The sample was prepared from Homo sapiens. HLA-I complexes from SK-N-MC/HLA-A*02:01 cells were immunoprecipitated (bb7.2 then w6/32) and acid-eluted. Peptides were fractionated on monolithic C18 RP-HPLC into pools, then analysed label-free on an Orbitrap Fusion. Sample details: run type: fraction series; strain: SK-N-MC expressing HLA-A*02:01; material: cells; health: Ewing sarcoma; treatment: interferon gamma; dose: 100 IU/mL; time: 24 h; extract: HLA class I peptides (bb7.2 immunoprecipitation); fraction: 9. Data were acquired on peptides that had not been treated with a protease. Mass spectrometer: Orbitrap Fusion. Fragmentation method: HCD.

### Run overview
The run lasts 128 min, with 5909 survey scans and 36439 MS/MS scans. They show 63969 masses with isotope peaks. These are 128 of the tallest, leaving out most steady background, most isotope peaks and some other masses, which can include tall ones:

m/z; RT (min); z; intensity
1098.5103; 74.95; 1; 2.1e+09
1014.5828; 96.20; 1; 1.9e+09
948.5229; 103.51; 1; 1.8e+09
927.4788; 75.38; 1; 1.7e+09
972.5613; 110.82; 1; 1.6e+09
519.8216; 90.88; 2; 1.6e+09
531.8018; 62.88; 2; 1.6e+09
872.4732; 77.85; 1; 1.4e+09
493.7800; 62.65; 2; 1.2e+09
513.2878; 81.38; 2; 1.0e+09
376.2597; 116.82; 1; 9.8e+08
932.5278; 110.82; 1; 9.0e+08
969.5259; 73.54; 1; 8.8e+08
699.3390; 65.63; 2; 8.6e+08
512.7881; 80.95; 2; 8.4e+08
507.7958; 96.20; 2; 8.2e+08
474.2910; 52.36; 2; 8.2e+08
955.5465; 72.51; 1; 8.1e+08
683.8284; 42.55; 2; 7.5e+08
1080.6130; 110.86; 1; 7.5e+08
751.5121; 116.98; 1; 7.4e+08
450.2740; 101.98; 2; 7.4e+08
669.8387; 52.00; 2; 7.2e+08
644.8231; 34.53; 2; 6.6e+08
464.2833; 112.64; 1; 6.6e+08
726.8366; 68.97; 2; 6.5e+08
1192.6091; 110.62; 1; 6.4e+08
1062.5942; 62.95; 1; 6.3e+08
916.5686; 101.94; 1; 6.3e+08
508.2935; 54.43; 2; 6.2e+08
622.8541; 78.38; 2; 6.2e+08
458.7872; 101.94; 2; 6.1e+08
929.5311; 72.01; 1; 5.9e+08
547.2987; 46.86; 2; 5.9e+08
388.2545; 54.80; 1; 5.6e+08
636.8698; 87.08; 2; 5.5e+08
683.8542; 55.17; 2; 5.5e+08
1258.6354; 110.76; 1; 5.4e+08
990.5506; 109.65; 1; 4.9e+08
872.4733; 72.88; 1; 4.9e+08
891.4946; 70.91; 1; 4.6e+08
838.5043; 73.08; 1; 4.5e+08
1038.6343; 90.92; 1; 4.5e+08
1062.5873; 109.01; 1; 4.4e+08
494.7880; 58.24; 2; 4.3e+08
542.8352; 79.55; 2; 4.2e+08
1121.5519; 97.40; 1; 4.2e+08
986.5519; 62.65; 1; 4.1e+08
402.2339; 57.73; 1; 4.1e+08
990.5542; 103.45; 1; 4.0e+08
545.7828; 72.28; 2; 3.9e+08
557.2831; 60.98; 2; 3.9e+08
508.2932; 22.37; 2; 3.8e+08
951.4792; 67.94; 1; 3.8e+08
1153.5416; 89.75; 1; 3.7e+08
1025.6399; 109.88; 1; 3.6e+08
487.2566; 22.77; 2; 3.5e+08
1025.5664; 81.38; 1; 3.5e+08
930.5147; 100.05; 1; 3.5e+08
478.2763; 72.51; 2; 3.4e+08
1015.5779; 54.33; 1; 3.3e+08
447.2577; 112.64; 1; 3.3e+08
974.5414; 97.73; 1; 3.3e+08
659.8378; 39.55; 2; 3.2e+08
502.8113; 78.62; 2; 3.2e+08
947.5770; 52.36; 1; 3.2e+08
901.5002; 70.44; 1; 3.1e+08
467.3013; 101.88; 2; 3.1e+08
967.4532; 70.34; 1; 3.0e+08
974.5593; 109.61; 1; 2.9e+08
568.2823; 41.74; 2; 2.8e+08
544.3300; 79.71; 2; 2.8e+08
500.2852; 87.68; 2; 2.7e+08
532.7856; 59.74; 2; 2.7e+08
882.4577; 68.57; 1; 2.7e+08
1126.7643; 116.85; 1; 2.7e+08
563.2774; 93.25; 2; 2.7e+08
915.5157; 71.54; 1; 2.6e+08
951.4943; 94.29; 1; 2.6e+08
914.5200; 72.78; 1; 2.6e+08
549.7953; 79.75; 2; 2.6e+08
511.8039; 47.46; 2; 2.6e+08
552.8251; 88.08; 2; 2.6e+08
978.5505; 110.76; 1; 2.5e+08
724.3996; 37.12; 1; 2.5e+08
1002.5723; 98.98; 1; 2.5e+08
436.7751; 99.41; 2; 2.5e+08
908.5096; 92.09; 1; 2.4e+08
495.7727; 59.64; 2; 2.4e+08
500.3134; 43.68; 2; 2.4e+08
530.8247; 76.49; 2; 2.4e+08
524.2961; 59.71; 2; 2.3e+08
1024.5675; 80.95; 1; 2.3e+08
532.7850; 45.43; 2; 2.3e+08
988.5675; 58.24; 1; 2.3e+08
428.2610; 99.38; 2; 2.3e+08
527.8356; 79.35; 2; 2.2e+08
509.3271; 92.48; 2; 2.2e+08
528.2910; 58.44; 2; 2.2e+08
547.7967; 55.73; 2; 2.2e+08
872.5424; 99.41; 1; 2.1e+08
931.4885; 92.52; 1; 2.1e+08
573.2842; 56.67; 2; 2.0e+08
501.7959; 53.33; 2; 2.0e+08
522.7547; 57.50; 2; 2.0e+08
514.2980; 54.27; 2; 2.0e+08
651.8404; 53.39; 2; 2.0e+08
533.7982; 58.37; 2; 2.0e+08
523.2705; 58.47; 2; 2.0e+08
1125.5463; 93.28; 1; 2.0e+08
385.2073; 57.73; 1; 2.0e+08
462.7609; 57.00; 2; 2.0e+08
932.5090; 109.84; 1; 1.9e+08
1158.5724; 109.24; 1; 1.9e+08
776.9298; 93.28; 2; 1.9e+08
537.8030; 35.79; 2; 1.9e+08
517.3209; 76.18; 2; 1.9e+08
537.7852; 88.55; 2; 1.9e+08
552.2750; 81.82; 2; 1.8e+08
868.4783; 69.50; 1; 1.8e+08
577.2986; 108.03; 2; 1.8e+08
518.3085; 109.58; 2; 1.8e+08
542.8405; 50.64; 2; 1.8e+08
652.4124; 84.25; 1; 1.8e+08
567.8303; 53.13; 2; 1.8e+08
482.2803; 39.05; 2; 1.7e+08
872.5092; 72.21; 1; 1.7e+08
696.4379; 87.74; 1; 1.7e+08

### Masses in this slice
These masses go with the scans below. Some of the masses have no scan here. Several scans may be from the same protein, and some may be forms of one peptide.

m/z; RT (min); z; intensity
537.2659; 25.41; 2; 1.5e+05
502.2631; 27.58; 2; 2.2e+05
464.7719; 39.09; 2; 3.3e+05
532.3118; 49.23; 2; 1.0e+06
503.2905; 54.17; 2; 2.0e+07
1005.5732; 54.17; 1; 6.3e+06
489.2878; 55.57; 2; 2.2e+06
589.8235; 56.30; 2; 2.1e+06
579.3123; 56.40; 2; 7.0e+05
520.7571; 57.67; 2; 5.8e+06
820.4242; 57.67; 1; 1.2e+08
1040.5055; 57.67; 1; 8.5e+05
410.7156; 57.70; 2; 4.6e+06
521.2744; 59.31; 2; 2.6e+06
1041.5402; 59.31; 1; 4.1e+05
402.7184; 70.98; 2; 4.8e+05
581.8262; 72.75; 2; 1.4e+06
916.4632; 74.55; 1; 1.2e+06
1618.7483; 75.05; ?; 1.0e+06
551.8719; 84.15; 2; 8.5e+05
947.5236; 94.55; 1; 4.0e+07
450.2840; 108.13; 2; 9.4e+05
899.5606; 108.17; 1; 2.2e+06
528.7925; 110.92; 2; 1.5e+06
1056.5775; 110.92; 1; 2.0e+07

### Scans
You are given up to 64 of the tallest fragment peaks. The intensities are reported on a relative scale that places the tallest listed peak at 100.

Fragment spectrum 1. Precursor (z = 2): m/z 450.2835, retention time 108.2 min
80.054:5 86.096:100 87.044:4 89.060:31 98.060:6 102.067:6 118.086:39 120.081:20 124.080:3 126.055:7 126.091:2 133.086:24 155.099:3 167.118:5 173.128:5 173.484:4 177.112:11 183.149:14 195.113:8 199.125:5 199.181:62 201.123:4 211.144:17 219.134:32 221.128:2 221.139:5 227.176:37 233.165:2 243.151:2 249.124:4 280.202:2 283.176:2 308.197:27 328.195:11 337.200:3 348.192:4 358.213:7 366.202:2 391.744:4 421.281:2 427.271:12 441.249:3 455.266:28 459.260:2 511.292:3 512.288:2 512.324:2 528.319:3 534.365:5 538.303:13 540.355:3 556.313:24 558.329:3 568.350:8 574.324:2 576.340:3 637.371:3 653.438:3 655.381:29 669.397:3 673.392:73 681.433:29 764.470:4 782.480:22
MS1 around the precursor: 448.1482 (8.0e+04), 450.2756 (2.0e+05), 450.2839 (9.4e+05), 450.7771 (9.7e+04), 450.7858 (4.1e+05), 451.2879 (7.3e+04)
Interpretation: IIPPLFTV
Match confidence: probable
From: Translocon-associated protein subunit delta (SSR4, P51571)
Assignments:
80.054 5 n/a
86.096 100 imm L/I
87.044 4 n/a
89.060 31 n/a
98.060 6 n/a
102.067 6 n/a
118.086 39 y1
120.081 20 imm F
124.080 3 n/a
126.055 7 n/a
126.091 2 n/a
133.086 24 n/a
155.099 3 n/a
167.118 5 int PP-28
173.128 5 n/a
173.484 4 n/a
177.112 11 n/a
183.149 14 int IP-28
195.113 8 int PP
199.125 5 n/a
199.181 62 a2
201.123 4 y2-18
211.144 17 int IP
219.134 32 y2
221.128 2 int FT-28
221.139 5 n/a
227.176 37 b2
233.165 2 n/a
243.151 2 n/a
249.124 4 int FT
280.202 2 n/a
283.176 2 n/a
308.197 27 int IPP
328.195 11 n/a
337.200 3 n/a
348.192 4 y3-18
358.213 7 int PLF
366.202 2 y3
391.744 4 n/a
421.281 2 b4
427.271 12 n/a
441.249 3 n/a
455.266 28 int PPLF
459.260 2 int PLFT
511.292 3 n/a
512.288 2 n/a
512.324 2 n/a
528.319 3 n/a
534.365 5 b5
538.303 13 n/a
540.355 3 n/a
556.313 24 int PPLFT
558.329 3 y5-18
568.350 8 n/a
574.324 2 n/a
576.340 3 y5
637.371 3 n/a
653.438 3 a6
655.381 29 y6-18
669.397 3 n/a
673.392 73 y6
681.433 29 b6
764.470 4 b7-18
782.480 22 b7

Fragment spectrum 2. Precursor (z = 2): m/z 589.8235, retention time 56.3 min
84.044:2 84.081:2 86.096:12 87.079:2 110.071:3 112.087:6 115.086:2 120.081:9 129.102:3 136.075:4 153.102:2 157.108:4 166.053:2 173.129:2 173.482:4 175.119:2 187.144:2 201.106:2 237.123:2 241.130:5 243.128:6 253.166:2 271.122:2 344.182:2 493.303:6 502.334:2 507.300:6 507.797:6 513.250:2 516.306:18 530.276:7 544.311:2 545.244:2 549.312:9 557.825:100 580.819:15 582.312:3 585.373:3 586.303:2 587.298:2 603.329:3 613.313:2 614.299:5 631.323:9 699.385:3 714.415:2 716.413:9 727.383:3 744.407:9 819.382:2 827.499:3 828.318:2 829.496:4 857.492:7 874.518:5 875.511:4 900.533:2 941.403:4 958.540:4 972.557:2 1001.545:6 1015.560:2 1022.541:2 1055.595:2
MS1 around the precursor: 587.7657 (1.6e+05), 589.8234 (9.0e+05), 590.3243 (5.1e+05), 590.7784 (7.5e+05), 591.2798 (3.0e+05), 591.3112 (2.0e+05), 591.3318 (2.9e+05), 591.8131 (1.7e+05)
Interpretation: RMLETILRM(ox)
Match confidence: secure
From: CCR4-NOT transcription complex subunit 3 (CNOT3, O75175)
Assignments:
84.044 2 imm E-18
84.081 2 n/a
86.096 12 imm L/I
87.079 2 n/a
110.071 3 n/a
112.087 6 imm R-17
115.086 2 n/a
120.081 9 n/a
129.102 3 n/a
136.075 4 n/a
153.102 2 n/a
157.108 4 n/a
166.053 2 y1
173.129 2 n/a
173.482 4 n/a
175.119 2 n/a
187.144 2 n/a
201.106 2 n/a
237.123 2 n/a
241.130 5 n/a
243.128 6 n/a
253.166 2 n/a
271.122 2 b2-17
344.182 2 int LET
493.303 6 n/a
502.334 2 n/a
507.300 6 b8^2
507.797 6 n/a
513.250 2 b4-17
516.306 18 n/a
530.276 7 b4
544.311 2 n/a
545.244 2 n/a
549.312 9 n/a
557.825 100 precursor-64^2
580.819 15 precursor-18^2
582.312 3 n/a
585.373 3 y5-64
586.303 2 n/a
587.298 2 n/a
603.329 3 a5
613.313 2 b5-18
614.299 5 b5-17
631.323 9 b5
699.385 3 n/a
714.415 2 y6-64
716.413 9 a6
727.383 3 b6-17
744.407 9 b6
819.382 2 n/a
827.499 3 y7-64
828.318 2 n/a
829.496 4 a7
857.492 7 b7
874.518 5 n/a
875.511 4 n/a
900.533 2 n/a
941.403 4 n/a
958.540 4 y8-64
972.557 2 n/a
1001.545 6 n/a
1015.560 2 n/a
1022.541 2 y8
1055.595 2 n/a

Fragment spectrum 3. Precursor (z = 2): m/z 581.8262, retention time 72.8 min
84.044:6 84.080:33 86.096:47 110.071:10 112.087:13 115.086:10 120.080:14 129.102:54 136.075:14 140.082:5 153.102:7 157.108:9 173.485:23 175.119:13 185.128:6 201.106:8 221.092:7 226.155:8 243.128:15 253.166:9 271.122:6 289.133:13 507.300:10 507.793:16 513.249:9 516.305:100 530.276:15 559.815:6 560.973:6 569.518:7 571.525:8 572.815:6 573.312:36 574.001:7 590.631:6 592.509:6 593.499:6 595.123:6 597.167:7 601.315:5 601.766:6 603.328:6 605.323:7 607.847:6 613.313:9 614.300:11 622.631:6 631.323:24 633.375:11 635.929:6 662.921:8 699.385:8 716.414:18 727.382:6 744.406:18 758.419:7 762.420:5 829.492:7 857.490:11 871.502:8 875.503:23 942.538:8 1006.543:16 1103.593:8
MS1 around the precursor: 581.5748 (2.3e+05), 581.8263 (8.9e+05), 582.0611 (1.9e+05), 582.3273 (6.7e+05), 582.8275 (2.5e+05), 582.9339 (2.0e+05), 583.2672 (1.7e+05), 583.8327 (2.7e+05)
Against scan 2, the neutral mass is about 15.99 Da lighter. Shared peaks include scan 2's b4, b5, b6, b7 and b8^2. Moved by the same mass: scan 2's y8 to 1006.543.
Interpretation: RMLETILRM
Match confidence: secure
From: CCR4-NOT transcription complex subunit 3 (CNOT3, O75175)
Assignments:
84.044 6 imm E-18
84.080 33 n/a
86.096 47 imm L/I
110.071 10 n/a
112.087 13 imm R-17
115.086 10 n/a
120.080 14 n/a
129.102 54 n/a
136.075 14 n/a
140.082 5 n/a
153.102 7 n/a
157.108 9 n/a
173.485 23 n/a
175.119 13 n/a
185.128 6 n/a
201.106 8 n/a
221.092 7 n/a
226.155 8 n/a
243.128 15 n/a
253.166 9 n/a
271.122 6 b2-17
289.133 13 y2-17
507.300 10 b8^2
507.793 16 n/a
513.249 9 b4-17
516.305 100 n/a
530.276 15 b4
559.815 6 n/a
560.973 6 n/a
569.518 7 n/a
571.525 8 n/a
572.815 6 precursor-18^2
573.312 36 precursor-17^2
574.001 7 n/a
590.631 6 n/a
592.509 6 n/a
593.499 6 n/a
595.123 6 n/a
597.167 7 n/a
601.315 5 n/a
601.766 6 n/a
603.328 6 a5
605.323 7 n/a
607.847 6 n/a
613.313 9 b5-18
614.300 11 b5-17
622.631 6 n/a
631.323 24 b5
633.375 11 y5
635.929 6 n/a
662.921 8 n/a
699.385 8 n/a
716.414 18 a6
727.382 6 b6-17
744.406 18 b6
758.419 7 n/a
762.420 5 y6
829.492 7 a7
857.490 11 b7
871.502 8 n/a
875.503 23 y7
942.538 8 n/a
1006.543 16 y8
1103.593 8 n/a

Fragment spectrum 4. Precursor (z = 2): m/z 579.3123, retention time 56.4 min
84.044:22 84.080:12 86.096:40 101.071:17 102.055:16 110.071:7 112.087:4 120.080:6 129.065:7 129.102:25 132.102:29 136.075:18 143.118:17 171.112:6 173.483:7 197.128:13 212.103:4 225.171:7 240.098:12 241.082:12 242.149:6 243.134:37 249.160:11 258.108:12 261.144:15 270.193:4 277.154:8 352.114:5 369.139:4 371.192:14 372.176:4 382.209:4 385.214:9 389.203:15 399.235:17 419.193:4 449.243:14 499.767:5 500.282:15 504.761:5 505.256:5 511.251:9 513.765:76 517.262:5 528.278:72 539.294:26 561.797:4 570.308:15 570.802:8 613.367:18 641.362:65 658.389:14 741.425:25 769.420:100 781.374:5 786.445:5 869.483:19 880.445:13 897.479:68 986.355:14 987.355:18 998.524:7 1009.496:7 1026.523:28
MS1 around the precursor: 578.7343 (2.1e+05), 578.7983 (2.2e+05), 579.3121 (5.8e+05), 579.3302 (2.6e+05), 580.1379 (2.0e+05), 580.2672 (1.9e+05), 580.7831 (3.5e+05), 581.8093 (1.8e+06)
Interpretation: RLEELQQEL
Match confidence: secure
From: Leucine-rich repeat-containing protein 45 (LRRC45, Q96CN5)
Assignments:
84.044 22 imm E-18
84.080 12 n/a
86.096 40 imm L/I
101.071 17 imm Q
102.055 16 imm E
110.071 7 n/a
112.087 4 imm R-17
120.080 6 n/a
129.065 7 n/a
129.102 25 n/a
132.102 29 y1
136.075 18 n/a
143.118 17 n/a
171.112 6 n/a
173.483 7 n/a
197.128 13 n/a
212.103 4 n/a
225.171 7 n/a
240.098 12 int QE-18
241.082 12 n/a
242.149 6 int LQ
243.134 37 y2-18
249.160 11 n/a
258.108 12 int QE
261.144 15 y2
270.193 4 b2
277.154 8 n/a
352.114 5 n/a
369.139 4 n/a
371.192 14 y3-18
372.176 4 y3-17
382.209 4 b3-17
385.214 9 b6^2
389.203 15 y3
399.235 17 b3
419.193 4 n/a
449.243 14 b7^2
499.767 5 n/a
500.282 15 a4
504.761 5 b8-18^2
505.256 5 b8-17^2
511.251 9 b4-17
513.765 76 b8^2
517.262 5 y4
528.278 72 b4
539.294 26 n/a
561.797 4 n/a
570.308 15 precursor-18^2
570.802 8 precursor-17^2
613.367 18 a5
641.362 65 b5
658.389 14 n/a
741.425 25 a6
769.420 100 b6
781.374 5 n/a
786.445 5 n/a
869.483 19 a7
880.445 13 b7-17
897.479 68 b7
986.355 14 n/a
987.355 18 n/a
998.524 7 a8
1009.496 7 b8-17
1026.523 28 b8

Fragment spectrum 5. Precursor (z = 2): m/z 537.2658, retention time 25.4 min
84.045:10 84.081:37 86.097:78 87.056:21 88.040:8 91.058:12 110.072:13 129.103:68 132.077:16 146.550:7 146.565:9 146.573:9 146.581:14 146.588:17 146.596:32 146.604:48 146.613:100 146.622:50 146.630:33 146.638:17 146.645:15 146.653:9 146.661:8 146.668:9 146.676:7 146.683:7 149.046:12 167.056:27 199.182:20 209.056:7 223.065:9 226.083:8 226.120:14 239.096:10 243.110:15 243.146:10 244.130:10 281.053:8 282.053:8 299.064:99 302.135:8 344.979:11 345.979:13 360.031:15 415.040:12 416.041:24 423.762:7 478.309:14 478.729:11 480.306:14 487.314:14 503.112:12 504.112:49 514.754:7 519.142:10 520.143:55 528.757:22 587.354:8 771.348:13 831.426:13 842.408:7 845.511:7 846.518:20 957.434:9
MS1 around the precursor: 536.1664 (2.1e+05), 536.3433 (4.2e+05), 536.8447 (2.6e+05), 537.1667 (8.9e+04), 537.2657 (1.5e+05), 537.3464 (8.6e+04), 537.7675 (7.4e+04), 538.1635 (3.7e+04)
Interpretation: NQDEINKNV
Match confidence: probable
From: Protein TFG (TFG, Q92734)
Assignments:
84.045 10 imm E-18
84.081 37 imm K-17
86.097 78 imm L/I
87.056 21 a1
88.040 8 imm D
91.058 12 n/a
110.072 13 n/a
129.103 68 n/a
132.077 16 n/a
146.550 7 n/a
146.565 9 n/a
146.573 9 n/a
146.581 14 n/a
146.588 17 n/a
146.596 32 n/a
146.604 48 n/a
146.613 100 n/a
146.622 50 n/a
146.630 33 n/a
146.638 17 n/a
146.645 15 n/a
146.653 9 n/a
146.661 8 n/a
146.668 9 n/a
146.676 7 n/a
146.683 7 n/a
149.046 12 n/a
167.056 27 n/a
199.182 20 n/a
209.056 7 n/a
223.065 9 n/a
226.083 8 b2-17
226.120 14 n/a
239.096 10 n/a
243.110 15 b2
243.146 10 n/a
244.130 10 n/a
281.053 8 n/a
282.053 8 n/a
299.064 99 n/a
302.135 8 n/a
344.979 11 n/a
345.979 13 n/a
360.031 15 n/a
415.040 12 n/a
416.041 24 n/a
423.762 7 n/a
478.309 14 n/a
478.729 11 b8^2
480.306 14 n/a
487.314 14 n/a
503.112 12 n/a
504.112 49 n/a
514.754 7 n/a
519.142 10 n/a
520.143 55 n/a
528.757 22 precursor-17^2
587.354 8 y5
771.348 13 n/a
831.426 13 y7
842.408 7 b7
845.511 7 n/a
846.518 20 n/a
957.434 9 n/a

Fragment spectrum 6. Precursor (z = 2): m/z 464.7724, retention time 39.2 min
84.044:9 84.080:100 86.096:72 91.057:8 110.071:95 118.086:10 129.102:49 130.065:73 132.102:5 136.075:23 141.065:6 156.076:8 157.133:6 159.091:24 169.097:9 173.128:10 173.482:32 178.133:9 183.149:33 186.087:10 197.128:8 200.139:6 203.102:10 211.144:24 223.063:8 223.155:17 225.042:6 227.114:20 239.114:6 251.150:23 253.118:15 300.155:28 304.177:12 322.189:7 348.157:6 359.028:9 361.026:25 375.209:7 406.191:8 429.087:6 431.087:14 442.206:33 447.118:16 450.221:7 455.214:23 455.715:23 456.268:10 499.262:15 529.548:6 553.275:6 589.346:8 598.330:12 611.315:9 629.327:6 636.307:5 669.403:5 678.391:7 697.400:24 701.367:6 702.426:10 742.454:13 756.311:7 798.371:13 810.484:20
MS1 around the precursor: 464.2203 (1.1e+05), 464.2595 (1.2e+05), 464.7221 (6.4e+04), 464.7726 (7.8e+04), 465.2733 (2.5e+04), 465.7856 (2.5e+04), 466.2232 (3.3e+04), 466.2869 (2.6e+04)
Interpretation: HLAPAVIHA
Match confidence: probable
From: ATPase family AAA domain-containing protein 2 (ATAD2, Q6PL18)
Assignments:
84.044 9 n/a
84.080 100 n/a
86.096 72 imm L/I
91.057 8 n/a
110.071 95 imm H
118.086 10 n/a
129.102 49 n/a
130.065 73 n/a
132.102 5 n/a
136.075 23 n/a
141.065 6 n/a
156.076 8 n/a
157.133 6 n/a
159.091 24 n/a
169.097 9 n/a
173.128 10 n/a
173.482 32 n/a
178.133 9 n/a
183.149 33 n/a
186.087 10 n/a
197.128 8 n/a
200.139 6 n/a
203.102 10 n/a
211.144 24 n/a
223.063 8 n/a
223.155 17 a2
225.042 6 n/a
227.114 20 y2
239.114 6 n/a
251.150 23 b2
253.118 15 n/a
300.155 28 n/a
304.177 12 y6^2
322.189 7 b3
348.157 6 n/a
359.028 9 n/a
361.026 25 n/a
375.209 7 n/a
406.191 8 n/a
429.087 6 n/a
431.087 14 n/a
442.206 33 n/a
447.118 16 n/a
450.221 7 n/a
455.214 23 n/a
455.715 23 n/a
456.268 10 n/a
499.262 15 n/a
529.548 6 n/a
553.275 6 n/a
589.346 8 b6
598.330 12 n/a
611.315 9 n/a
629.327 6 n/a
636.307 5 n/a
669.403 5 n/a
678.391 7 y7
697.400 24 n/a
701.367 6 n/a
702.426 10 b7
742.454 13 n/a
756.311 7 n/a
798.371 13 n/a
810.484 20 n/a

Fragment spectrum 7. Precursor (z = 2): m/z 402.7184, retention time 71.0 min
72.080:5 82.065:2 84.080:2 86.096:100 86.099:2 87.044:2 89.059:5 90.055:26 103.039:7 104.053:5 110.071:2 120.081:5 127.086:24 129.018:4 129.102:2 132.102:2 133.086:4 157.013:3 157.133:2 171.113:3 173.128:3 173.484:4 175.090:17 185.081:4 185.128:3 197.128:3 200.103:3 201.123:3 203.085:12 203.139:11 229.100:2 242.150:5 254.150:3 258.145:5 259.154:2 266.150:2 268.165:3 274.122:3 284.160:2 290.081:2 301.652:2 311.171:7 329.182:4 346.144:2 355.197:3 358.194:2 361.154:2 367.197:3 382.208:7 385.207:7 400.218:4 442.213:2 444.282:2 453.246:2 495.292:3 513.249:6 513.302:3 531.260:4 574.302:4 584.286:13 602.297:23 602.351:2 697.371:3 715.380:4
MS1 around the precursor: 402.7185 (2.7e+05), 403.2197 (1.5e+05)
Interpretation: AMASLGALA
Match confidence: secure
From: Translocon-associated protein subunit delta (SSR4, P51571)
Assignments:
72.080 5 n/a
82.065 2 n/a
84.080 2 n/a
86.096 100 imm L/I
86.099 2 n/a
87.044 2 n/a
89.059 5 n/a
90.055 26 y1
103.039 7 n/a
104.053 5 imm M
110.071 2 n/a
120.081 5 n/a
127.086 24 n/a
129.018 4 n/a
129.102 2 n/a
132.102 2 n/a
133.086 4 n/a
157.013 3 n/a
157.133 2 n/a
171.113 3 int LG
173.128 3 int SL-28
173.484 4 n/a
175.090 17 a2
185.081 4 n/a
185.128 3 y2-18
197.128 3 n/a
200.103 3 n/a
201.123 3 int SL
203.085 12 b2
203.139 11 y2
229.100 2 n/a
242.150 5 int LGA
254.150 3 n/a
258.145 5 int SLG
259.154 2 n/a
266.150 2 n/a
268.165 3 n/a
274.122 3 b3
284.160 2 n/a
290.081 2 n/a
301.652 2 n/a
311.171 7 n/a
329.182 4 int ASLG
346.144 2 n/a
355.197 3 n/a
358.194 2 n/a
361.154 2 b4
367.197 3 n/a
382.208 7 n/a
385.207 7 n/a
400.218 4 n/a
442.213 2 n/a
444.282 2 y5
453.246 2 n/a
495.292 3 n/a
513.249 6 b6-18
513.302 3 y6-18
531.260 4 b6
574.302 4 a7
584.286 13 b7-18
602.297 23 b7
602.351 2 y7
697.371 3 b8-18
715.380 4 b8

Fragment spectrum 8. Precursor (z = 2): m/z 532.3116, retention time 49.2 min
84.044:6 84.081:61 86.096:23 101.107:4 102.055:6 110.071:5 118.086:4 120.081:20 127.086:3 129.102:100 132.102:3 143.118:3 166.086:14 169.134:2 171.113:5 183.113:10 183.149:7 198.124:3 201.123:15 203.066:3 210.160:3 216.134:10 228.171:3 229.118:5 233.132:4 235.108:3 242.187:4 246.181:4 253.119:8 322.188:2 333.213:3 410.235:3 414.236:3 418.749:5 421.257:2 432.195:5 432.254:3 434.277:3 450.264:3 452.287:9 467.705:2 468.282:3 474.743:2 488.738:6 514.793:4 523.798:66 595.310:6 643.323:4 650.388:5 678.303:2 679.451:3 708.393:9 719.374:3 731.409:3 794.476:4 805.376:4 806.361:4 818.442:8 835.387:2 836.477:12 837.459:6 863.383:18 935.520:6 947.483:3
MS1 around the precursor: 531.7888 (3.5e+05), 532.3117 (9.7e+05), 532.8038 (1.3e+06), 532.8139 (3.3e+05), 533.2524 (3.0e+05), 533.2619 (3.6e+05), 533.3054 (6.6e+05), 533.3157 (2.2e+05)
Interpretation: KVADFGLSKV
Match confidence: secure
From: Serine/threonine-protein kinase 35 (STK35, Q8TDR2) (or a close relative)
Assignments:
84.044 6 n/a
84.081 61 imm K-17
86.096 23 imm L/I
101.107 4 a1
102.055 6 n/a
110.071 5 n/a
118.086 4 y1
120.081 20 imm F
127.086 3 n/a
129.102 100 n/a
132.102 3 n/a
143.118 3 n/a
166.086 14 n/a
169.134 2 n/a
171.113 5 n/a
183.113 10 n/a
183.149 7 n/a
198.124 3 n/a
201.123 15 n/a
203.066 3 n/a
210.160 3 b2-18
216.134 10 n/a
228.171 3 b2
229.118 5 n/a
233.132 4 n/a
235.108 3 n/a
242.187 4 n/a
246.181 4 y2
253.119 8 n/a
322.188 2 n/a
333.213 3 y3
410.235 3 n/a
414.236 3 b4
418.749 5 n/a
421.257 2 n/a
432.195 5 n/a
432.254 3 n/a
434.277 3 n/a
450.264 3 n/a
452.287 9 n/a
467.705 2 n/a
468.282 3 n/a
474.743 2 n/a
488.738 6 n/a
514.793 4 n/a
523.798 66 precursor-17^2
595.310 6 n/a
643.323 4 n/a
650.388 5 y6
678.303 2 n/a
679.451 3 n/a
708.393 9 n/a
719.374 3 n/a
731.409 3 b7
794.476 4 n/a
805.376 4 n/a
806.361 4 n/a
818.442 8 b8
835.387 2 n/a
836.477 12 n/a
837.459 6 n/a
863.383 18 n/a
935.520 6 y9
947.483 3 n/a

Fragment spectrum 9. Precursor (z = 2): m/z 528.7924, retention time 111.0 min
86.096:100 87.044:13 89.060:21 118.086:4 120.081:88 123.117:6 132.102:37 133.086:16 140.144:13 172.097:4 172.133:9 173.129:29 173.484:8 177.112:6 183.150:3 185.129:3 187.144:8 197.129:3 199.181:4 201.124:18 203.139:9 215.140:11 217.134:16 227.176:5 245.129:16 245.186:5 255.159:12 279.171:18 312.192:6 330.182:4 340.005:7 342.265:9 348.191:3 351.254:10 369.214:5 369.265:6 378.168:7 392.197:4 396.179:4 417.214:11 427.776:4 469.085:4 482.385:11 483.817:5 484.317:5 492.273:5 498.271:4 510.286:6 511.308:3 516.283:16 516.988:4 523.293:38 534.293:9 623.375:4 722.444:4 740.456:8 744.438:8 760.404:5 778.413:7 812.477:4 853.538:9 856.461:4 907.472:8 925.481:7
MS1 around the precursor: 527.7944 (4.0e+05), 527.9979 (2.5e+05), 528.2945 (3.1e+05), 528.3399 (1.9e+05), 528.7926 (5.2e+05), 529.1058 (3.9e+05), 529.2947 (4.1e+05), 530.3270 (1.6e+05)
Interpretation: SLFSVPFFL
Match confidence: secure
From: Transmembrane 9 superfamily member 1 (TM9SF1, O15321)
Assignments:
86.096 100 imm L/I
87.044 13 n/a
89.060 21 n/a
118.086 4 n/a
120.081 88 imm F
123.117 6 n/a
132.102 37 y1
133.086 16 n/a
140.144 13 n/a
172.097 4 n/a
172.133 9 n/a
173.129 29 a2
173.484 8 n/a
177.112 6 n/a
183.150 3 n/a
185.129 3 n/a
187.144 8 n/a
197.129 3 int VP
199.181 4 n/a
201.124 18 b2
203.139 9 n/a
215.140 11 n/a
217.134 16 int PF-28
227.176 5 n/a
245.129 16 int PF
245.186 5 n/a
255.159 12 n/a
279.171 18 y2
312.192 6 n/a
330.182 4 b3-18
340.005 7 n/a
342.265 9 n/a
348.191 3 b3
351.254 10 n/a
369.214 5 n/a
369.265 6 n/a
378.168 7 n/a
392.197 4 int PFF
396.179 4 n/a
417.214 11 b4-18
427.776 4 n/a
469.085 4 n/a
482.385 11 n/a
483.817 5 n/a
484.317 5 n/a
492.273 5 n/a
498.271 4 n/a
510.286 6 n/a
511.308 3 n/a
516.283 16 b5-18
516.988 4 n/a
523.293 38 y4
534.293 9 b5
623.375 4 n/a
722.444 4 n/a
740.456 8 n/a
744.438 8 n/a
760.404 5 b7-18
778.413 7 b7
812.477 4 n/a
853.538 9 n/a
856.461 4 y7
907.472 8 b8-18
925.481 7 b8

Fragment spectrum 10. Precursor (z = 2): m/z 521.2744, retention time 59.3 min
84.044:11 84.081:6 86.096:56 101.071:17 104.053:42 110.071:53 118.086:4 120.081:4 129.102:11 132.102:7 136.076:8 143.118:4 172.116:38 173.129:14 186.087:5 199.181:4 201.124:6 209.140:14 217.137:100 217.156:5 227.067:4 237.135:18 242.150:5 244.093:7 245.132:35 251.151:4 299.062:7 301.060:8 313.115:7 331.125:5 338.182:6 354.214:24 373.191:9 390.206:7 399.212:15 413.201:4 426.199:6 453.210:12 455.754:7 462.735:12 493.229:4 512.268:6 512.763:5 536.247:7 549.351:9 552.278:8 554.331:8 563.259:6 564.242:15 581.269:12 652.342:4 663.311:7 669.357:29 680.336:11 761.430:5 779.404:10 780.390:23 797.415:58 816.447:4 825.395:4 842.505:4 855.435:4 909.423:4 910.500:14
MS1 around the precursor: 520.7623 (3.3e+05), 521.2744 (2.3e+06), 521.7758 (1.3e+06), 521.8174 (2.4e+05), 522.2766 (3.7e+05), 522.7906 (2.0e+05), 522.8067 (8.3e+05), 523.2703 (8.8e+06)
Interpretation: MLQDSIHVV
Match confidence: secure
From: Origin recognition complex subunit 2 (ORC2, Q13416)
Assignments:
84.044 11 imm Q-17
84.081 6 n/a
86.096 56 imm L/I
101.071 17 imm Q
104.053 42 imm M
110.071 53 imm H
118.086 4 y1
120.081 4 n/a
129.102 11 n/a
132.102 7 n/a
136.076 8 n/a
143.118 4 n/a
172.116 38 n/a
173.129 14 int SI-28
186.087 5 n/a
199.181 4 n/a
201.124 6 int SI
209.140 14 int HV-28
217.137 100 a2
217.156 5 y2
227.067 4 n/a
237.135 18 int HV
242.150 5 int LQ
244.093 7 int QD
245.132 35 b2
251.151 4 int IH
299.062 7 n/a
301.060 8 n/a
313.115 7 int QDS-18
331.125 5 int QDS
338.182 6 int SIH
354.214 24 y3
373.191 9 b3
390.206 7 y7-18^2
399.212 15 y7^2
413.201 4 b7^2
426.199 6 n/a
453.210 12 int DSIH
455.754 7 y8^2
462.735 12 b8^2
493.229 4 n/a
512.268 6 precursor-18^2
512.763 5 precursor-17^2
536.247 7 n/a
549.351 9 n/a
552.278 8 n/a
554.331 8 y5
563.259 6 n/a
564.242 15 n/a
581.269 12 n/a
652.342 4 n/a
663.311 7 n/a
669.357 29 y6
680.336 11 n/a
761.430 5 n/a
779.404 10 y7-18
780.390 23 y7-17
797.415 58 y7
816.447 4 n/a
825.395 4 b7
842.505 4 n/a
855.435 4 n/a
909.423 4 n/a
910.500 14 y8

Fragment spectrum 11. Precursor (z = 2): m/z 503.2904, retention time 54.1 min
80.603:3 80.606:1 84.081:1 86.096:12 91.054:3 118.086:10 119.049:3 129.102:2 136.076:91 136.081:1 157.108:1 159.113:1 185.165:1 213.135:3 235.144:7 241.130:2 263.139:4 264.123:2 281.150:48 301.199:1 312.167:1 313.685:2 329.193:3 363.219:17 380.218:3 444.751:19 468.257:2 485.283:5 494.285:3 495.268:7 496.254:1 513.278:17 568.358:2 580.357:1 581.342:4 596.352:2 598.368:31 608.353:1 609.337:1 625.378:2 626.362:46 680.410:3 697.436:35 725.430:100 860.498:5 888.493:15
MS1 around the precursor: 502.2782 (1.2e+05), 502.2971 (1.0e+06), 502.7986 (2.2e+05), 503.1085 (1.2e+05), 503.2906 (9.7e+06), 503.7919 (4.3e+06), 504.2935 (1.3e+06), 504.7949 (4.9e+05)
Interpretation: RTAPSIVYV
Match confidence: secure
From: ATPase family AAA domain-containing protein 2 (ATAD2, Q6PL18)
Assignments:
80.603 3 n/a
80.606 1 n/a
84.081 1 n/a
86.096 12 imm L/I
91.054 3 n/a
118.086 10 y1
119.049 3 n/a
129.102 2 n/a
136.076 91 imm Y
136.081 1 n/a
157.108 1 n/a
159.113 1 n/a
185.165 1 n/a
213.135 3 n/a
235.144 7 n/a
241.130 2 b2-17
263.139 4 y2-18
264.123 2 n/a
281.150 48 y2
301.199 1 a3
312.167 1 b3-17
313.685 2 b6^2
329.193 3 b3
363.219 17 b7^2
380.218 3 y3
444.751 19 b8^2
468.257 2 n/a
485.283 5 a5
494.285 3 precursor-18^2
495.268 7 b5-18
496.254 1 b5-17
513.278 17 b5
568.358 2 n/a
580.357 1 n/a
581.342 4 n/a
596.352 2 n/a
598.368 31 a6
608.353 1 b6-18
609.337 1 b6-17
625.378 2 n/a
626.362 46 b6
680.410 3 n/a
697.436 35 a7
725.430 100 b7
860.498 5 a8
888.493 15 b8

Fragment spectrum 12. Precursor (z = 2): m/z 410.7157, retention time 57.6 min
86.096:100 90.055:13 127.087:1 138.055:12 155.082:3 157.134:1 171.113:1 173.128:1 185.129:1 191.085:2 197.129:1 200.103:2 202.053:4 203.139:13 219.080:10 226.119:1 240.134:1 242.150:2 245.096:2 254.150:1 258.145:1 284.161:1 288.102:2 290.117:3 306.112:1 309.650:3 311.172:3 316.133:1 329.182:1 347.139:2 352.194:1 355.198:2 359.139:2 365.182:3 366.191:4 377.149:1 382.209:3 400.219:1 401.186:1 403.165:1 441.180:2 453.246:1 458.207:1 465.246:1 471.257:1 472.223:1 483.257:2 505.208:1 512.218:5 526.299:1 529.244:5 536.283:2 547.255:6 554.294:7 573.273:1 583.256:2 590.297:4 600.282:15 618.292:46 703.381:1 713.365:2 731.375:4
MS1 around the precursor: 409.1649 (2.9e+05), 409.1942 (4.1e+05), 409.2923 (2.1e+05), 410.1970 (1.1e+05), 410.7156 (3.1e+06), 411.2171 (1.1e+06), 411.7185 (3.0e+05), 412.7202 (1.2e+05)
Compared with scan 7, the neutral mass is about 15.99 Da heavier. The peaks in common include that scan's y1 and y2. Moved by the same mass: that scan's b2 to 219.080, b3 to 290.117, b4 to 377.149, b6 to 547.255, b7 to 618.292.
Interpretation: AM(ox)ASLGALA
Match confidence: secure
From: Translocon-associated protein subunit delta (SSR4, P51571)
Assignments:
86.096 100 imm L/I
90.055 13 y1
127.087 1 n/a
138.055 12 n/a
155.082 3 b2-64
157.134 1 n/a
171.113 1 int LG
173.128 1 n/a
185.129 1 y2-18
191.085 2 a2
197.129 1 n/a
200.103 2 n/a
202.053 4 n/a
203.139 13 y2
219.080 10 b2
226.119 1 b3-64
240.134 1 int SLG-18
242.150 2 int LGA
245.096 2 n/a
254.150 1 n/a
258.145 1 int SLG
284.161 1 n/a
288.102 2 int M(ox)AS-18
290.117 3 b3
306.112 1 int M(ox)AS
309.650 3 n/a
311.172 3 n/a
316.133 1 n/a
329.182 1 int ASLG
347.139 2 n/a
352.194 1 n/a
355.198 2 n/a
359.139 2 b4-18
365.182 3 n/a
366.191 4 n/a
377.149 1 b4
382.209 3 n/a
400.219 1 n/a
401.186 1 n/a
403.165 1 n/a
441.180 2 n/a
453.246 1 n/a
458.207 1 n/a
465.246 1 n/a
471.257 1 n/a
472.223 1 b5-18
483.257 2 b6-64
505.208 1 n/a
512.218 5 n/a
526.299 1 n/a
529.244 5 b6-18
536.283 2 n/a
547.255 6 b6
554.294 7 b7-64
573.273 1 n/a
583.256 2 n/a
590.297 4 a7
600.282 15 b7-18
618.292 46 b7
703.381 1 a8
713.365 2 b8-18
731.375 4 b8

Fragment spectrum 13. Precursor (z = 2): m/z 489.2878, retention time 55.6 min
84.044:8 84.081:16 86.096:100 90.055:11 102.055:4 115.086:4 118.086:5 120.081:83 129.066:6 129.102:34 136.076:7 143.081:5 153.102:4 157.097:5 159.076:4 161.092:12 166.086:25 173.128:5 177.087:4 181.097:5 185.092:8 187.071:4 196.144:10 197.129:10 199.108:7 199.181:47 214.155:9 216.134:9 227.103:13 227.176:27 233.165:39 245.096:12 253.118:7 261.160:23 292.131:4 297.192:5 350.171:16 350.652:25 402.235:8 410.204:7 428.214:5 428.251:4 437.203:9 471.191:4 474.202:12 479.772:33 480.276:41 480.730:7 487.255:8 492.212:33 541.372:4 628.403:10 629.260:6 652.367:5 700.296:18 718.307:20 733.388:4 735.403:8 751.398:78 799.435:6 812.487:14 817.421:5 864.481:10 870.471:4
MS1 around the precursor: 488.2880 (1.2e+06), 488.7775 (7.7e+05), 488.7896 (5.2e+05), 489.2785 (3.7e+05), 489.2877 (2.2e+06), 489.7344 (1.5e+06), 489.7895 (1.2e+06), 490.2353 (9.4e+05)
Interpretation: LLSKVSPSF
Match confidence: secure
From: Origin recognition complex subunit 2 (ORC2, Q13416)
Assignments:
84.044 8 n/a
84.081 16 imm K-17
86.096 100 imm L/I
90.055 11 n/a
102.055 4 n/a
115.086 4 n/a
118.086 5 n/a
120.081 83 imm F
129.066 6 n/a
129.102 34 n/a
136.076 7 n/a
143.081 5 n/a
153.102 4 n/a
157.097 5 int SP-28
159.076 4 n/a
161.092 12 n/a
166.086 25 y1
173.128 5 n/a
177.087 4 n/a
181.097 5 n/a
185.092 8 int SP
187.071 4 n/a
196.144 10 n/a
197.129 10 n/a
199.108 7 n/a
199.181 47 a2
214.155 9 n/a
216.134 9 int SK
227.103 13 n/a
227.176 27 b2
233.165 39 n/a
245.096 12 n/a
253.118 7 y2
261.160 23 n/a
292.131 4 n/a
297.192 5 n/a
350.171 16 y3
350.652 25 n/a
402.235 8 int SKVS
410.204 7 n/a
428.214 5 n/a
428.251 4 n/a
437.203 9 y4
471.191 4 n/a
474.202 12 n/a
479.772 33 n/a
480.276 41 n/a
480.730 7 n/a
487.255 8 n/a
492.212 33 n/a
541.372 4 b5
628.403 10 b6
629.260 6 n/a
652.367 5 n/a
700.296 18 n/a
718.307 20 n/a
733.388 4 y7-18
735.403 8 n/a
751.398 78 y7
799.435 6 n/a
812.487 14 b8
817.421 5 n/a
864.481 10 y8
870.471 4 n/a

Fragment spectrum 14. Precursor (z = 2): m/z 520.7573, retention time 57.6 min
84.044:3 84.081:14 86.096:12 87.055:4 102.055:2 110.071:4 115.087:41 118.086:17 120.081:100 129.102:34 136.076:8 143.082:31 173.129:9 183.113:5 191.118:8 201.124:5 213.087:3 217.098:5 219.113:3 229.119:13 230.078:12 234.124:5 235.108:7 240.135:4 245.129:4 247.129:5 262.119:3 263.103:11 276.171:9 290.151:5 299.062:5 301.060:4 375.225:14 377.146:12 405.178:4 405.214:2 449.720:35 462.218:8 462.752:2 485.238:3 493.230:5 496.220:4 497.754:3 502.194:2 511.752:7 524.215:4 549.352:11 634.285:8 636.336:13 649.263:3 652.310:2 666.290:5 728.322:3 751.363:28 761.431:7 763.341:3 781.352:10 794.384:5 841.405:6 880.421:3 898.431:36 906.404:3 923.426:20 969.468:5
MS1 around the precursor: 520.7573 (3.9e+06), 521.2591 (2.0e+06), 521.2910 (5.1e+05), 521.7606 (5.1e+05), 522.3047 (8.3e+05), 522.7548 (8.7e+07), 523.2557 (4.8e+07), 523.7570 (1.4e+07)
Interpretation: AAFDNFKEV
Match confidence: secure
From: Formin-like protein 3 (FMNL3, Q8IVF7) (or a close relative)
Assignments:
84.044 3 imm E-18
84.081 14 imm K-17
86.096 12 n/a
87.055 4 imm N
102.055 2 imm E
110.071 4 n/a
115.087 41 a2
118.086 17 y1
120.081 100 imm F
129.102 34 n/a
136.076 8 n/a
143.082 31 b2
173.129 9 n/a
183.113 5 n/a
191.118 8 int AF-28
201.124 5 n/a
213.087 3 n/a
217.098 5 n/a
219.113 3 int AF
229.119 13 y2-18
230.078 12 int DN
234.124 5 int NF-28
235.108 7 int FD-28
240.135 4 n/a
245.129 4 n/a
247.129 5 y2
262.119 3 int NF
263.103 11 int FD
276.171 9 int FK
290.151 5 b3
299.062 5 n/a
301.060 4 n/a
375.225 14 y3
377.146 12 int FDN
405.178 4 b4
405.214 2 int FKE
449.720 35 y7^2
462.218 8 b8^2
462.752 2 n/a
485.238 3 y8^2
493.230 5 n/a
496.220 4 n/a
497.754 3 n/a
502.194 2 b5-17
511.752 7 precursor-18^2
524.215 4 int FDNF
549.352 11 n/a
634.285 8 n/a
636.336 13 y5
649.263 3 b6-17
652.310 2 n/a
666.290 5 b6
728.322 3 n/a
751.363 28 y6
761.431 7 n/a
763.341 3 n/a
781.352 10 n/a
794.384 5 b7
841.405 6 n/a
880.421 3 y7-18
898.431 36 y7
906.404 3 b8-17
923.426 20 b8
969.468 5 y8

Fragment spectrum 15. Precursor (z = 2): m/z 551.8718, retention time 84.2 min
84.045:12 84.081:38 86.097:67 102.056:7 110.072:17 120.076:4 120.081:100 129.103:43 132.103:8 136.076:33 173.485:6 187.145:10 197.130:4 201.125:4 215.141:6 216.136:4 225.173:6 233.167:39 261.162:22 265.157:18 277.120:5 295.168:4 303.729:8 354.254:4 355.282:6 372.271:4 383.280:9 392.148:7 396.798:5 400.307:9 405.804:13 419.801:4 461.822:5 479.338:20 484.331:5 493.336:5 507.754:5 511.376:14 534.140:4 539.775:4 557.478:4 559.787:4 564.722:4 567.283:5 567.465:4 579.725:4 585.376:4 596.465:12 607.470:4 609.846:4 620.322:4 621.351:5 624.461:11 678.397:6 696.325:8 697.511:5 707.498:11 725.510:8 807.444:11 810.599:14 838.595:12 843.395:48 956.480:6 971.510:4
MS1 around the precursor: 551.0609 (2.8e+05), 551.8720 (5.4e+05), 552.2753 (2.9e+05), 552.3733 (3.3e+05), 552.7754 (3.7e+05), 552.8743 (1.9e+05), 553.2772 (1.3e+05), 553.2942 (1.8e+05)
Interpretation: RILKLTLFV
Match confidence: secure
From: Protein TFG (TFG, Q92734)
Assignments:
84.045 12 n/a
84.081 38 imm K-17
86.097 67 imm L/I
102.056 7 n/a
110.072 17 n/a
120.076 4 n/a
120.081 100 imm F
129.103 43 n/a
132.103 8 n/a
136.076 33 n/a
173.485 6 n/a
187.145 10 n/a
197.130 4 n/a
201.125 4 n/a
215.141 6 n/a
216.136 4 n/a
225.173 6 n/a
233.167 39 n/a
261.162 22 n/a
265.157 18 y2
277.120 5 n/a
295.168 4 n/a
303.729 8 b5-18^2
354.254 4 b6-18^2
355.282 6 a3
372.271 4 n/a
383.280 9 b3
392.148 7 n/a
396.798 5 n/a
400.307 9 n/a
405.804 13 n/a
419.801 4 b7^2
461.822 5 n/a
479.338 20 n/a
484.331 5 b8-18^2
493.336 5 b8^2
507.754 5 n/a
511.376 14 b4
534.140 4 n/a
539.775 4 n/a
557.478 4 n/a
559.787 4 n/a
564.722 4 n/a
567.283 5 n/a
567.465 4 n/a
579.725 4 n/a
585.376 4 n/a
596.465 12 a5
607.470 4 n/a
609.846 4 n/a
620.322 4 n/a
621.351 5 n/a
624.461 11 b5
678.397 6 n/a
696.325 8 n/a
697.511 5 a6
707.498 11 b6-18
725.510 8 b6
807.444 11 n/a
810.599 14 a7
838.595 12 b7
843.395 48 n/a
956.480 6 n/a
971.510 4 n/a

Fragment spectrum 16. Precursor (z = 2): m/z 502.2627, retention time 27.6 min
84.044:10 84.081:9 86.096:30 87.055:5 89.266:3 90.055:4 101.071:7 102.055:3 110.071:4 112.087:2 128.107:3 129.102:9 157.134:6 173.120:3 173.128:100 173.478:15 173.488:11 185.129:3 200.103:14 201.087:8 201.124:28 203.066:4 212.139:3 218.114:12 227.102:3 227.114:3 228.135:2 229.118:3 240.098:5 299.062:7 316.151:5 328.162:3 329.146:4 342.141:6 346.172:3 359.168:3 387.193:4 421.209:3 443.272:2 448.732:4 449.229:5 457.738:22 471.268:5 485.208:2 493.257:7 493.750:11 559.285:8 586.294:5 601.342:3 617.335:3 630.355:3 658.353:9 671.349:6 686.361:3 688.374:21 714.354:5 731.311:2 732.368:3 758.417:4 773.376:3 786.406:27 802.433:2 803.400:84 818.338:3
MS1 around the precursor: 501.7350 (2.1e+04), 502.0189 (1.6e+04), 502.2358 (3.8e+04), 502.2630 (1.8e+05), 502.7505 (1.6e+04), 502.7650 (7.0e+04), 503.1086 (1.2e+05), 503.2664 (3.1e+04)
Interpretation: SLDSRVQQA
Match confidence: secure
From: Mevalonate kinase (MVK, Q03426)
Assignments:
84.044 10 imm Q-17
84.081 9 n/a
86.096 30 imm L/I
87.055 5 n/a
89.266 3 n/a
90.055 4 y1
101.071 7 imm Q
102.055 3 n/a
110.071 4 n/a
112.087 2 imm R-17
128.107 3 n/a
129.102 9 n/a
157.134 6 n/a
173.120 3 n/a
173.128 100 a2
173.478 15 n/a
173.488 11 n/a
185.129 3 n/a
200.103 14 y2-18
201.087 8 y2-17
201.124 28 b2
203.066 4 int DS
212.139 3 n/a
218.114 12 y2
227.102 3 n/a
227.114 3 n/a
228.135 2 int VQ
229.118 3 int LD
240.098 5 n/a
299.062 7 n/a
316.151 5 b3
328.162 3 y3-18
329.146 4 y3-17
342.141 6 n/a
346.172 3 y3
359.168 3 int DSR
387.193 4 n/a
421.209 3 n/a
443.272 2 n/a
448.732 4 b8-18^2
449.229 5 b8-17^2
457.738 22 b8^2
471.268 5 int SRVQ
485.208 2 n/a
493.257 7 precursor-18^2
493.750 11 precursor-17^2
559.285 8 b5
586.294 5 n/a
601.342 3 y5
617.335 3 n/a
630.355 3 a6
658.353 9 b6
671.349 6 y6-17
686.361 3 n/a
688.374 21 y6
714.354 5 n/a
731.311 2 n/a
732.368 3 n/a
758.417 4 a7
773.376 3 n/a
786.406 27 b7
802.433 2 n/a
803.400 84 y7
818.338 3 n/a

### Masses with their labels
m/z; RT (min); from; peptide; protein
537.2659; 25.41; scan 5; NQDEINKNV; TFG
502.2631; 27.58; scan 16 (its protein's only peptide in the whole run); SLDSRVQQA; MVK (rests on one peptide)
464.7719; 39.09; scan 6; HLAPAVIHA; ATAD2
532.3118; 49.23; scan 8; KVADFGLSKV; STK35 (or a close relative)
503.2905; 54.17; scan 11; RTAPSIVYV; ATAD2
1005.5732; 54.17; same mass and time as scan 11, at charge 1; RTAPSIVYV; ATAD2
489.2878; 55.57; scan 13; LLSKVSPSF; ORC2
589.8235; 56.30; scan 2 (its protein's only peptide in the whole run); RMLETILRM(ox); CNOT3 (rests on one peptide)
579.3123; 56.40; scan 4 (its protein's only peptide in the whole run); RLEELQQEL; LRRC45 (rests on one peptide)
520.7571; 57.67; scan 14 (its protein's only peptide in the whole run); AAFDNFKEV; FMNL3 (or a close relative) (rests on one peptide)
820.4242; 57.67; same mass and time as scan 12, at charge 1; AM(ox)ASLGALA; SSR4
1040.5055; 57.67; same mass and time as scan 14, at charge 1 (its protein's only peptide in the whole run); AAFDNFKEV; FMNL3 (or a close relative) (rests on one peptide)
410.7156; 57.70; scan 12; AM(ox)ASLGALA; SSR4
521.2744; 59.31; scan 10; MLQDSIHVV; ORC2
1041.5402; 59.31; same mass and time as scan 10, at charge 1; MLQDSIHVV; ORC2
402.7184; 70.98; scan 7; AMASLGALA; SSR4
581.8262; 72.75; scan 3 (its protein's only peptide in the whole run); RMLETILRM; CNOT3 (rests on one peptide)
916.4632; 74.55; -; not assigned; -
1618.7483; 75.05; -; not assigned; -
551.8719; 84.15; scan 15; RILKLTLFV; TFG
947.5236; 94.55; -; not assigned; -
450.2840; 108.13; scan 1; IIPPLFTV; SSR4
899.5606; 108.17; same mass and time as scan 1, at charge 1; IIPPLFTV; SSR4
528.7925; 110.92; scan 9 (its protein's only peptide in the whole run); SLFSVPFFL; TM9SF1 (rests on one peptide)
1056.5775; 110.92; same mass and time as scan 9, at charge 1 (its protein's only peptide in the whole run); SLFSVPFFL; TM9SF1 (rests on one peptide)

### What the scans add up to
- Scans 1, 7 and 12: 2 peptides of Translocon-associated protein subunit delta (SSR4, P51571). These scans cover residues 3-11 and 127-134 of its 173 residues.
- Scans 5 and 15: 2 peptides of Protein TFG (TFG, Q92734). These scans cover residues 82-90 and 173-181 of its 400 residues.
- Scans 6 and 11: 2 peptides of ATPase family AAA domain-containing protein 2 (ATAD2, Q6PL18). These scans cover residues 808-816 and 851-859 of its 1390 residues.
- Scans 10 and 13: 2 peptides of Origin recognition complex subunit 2 (ORC2, Q13416). These scans cover residues 275-283 and 330-338 of its 577 residues.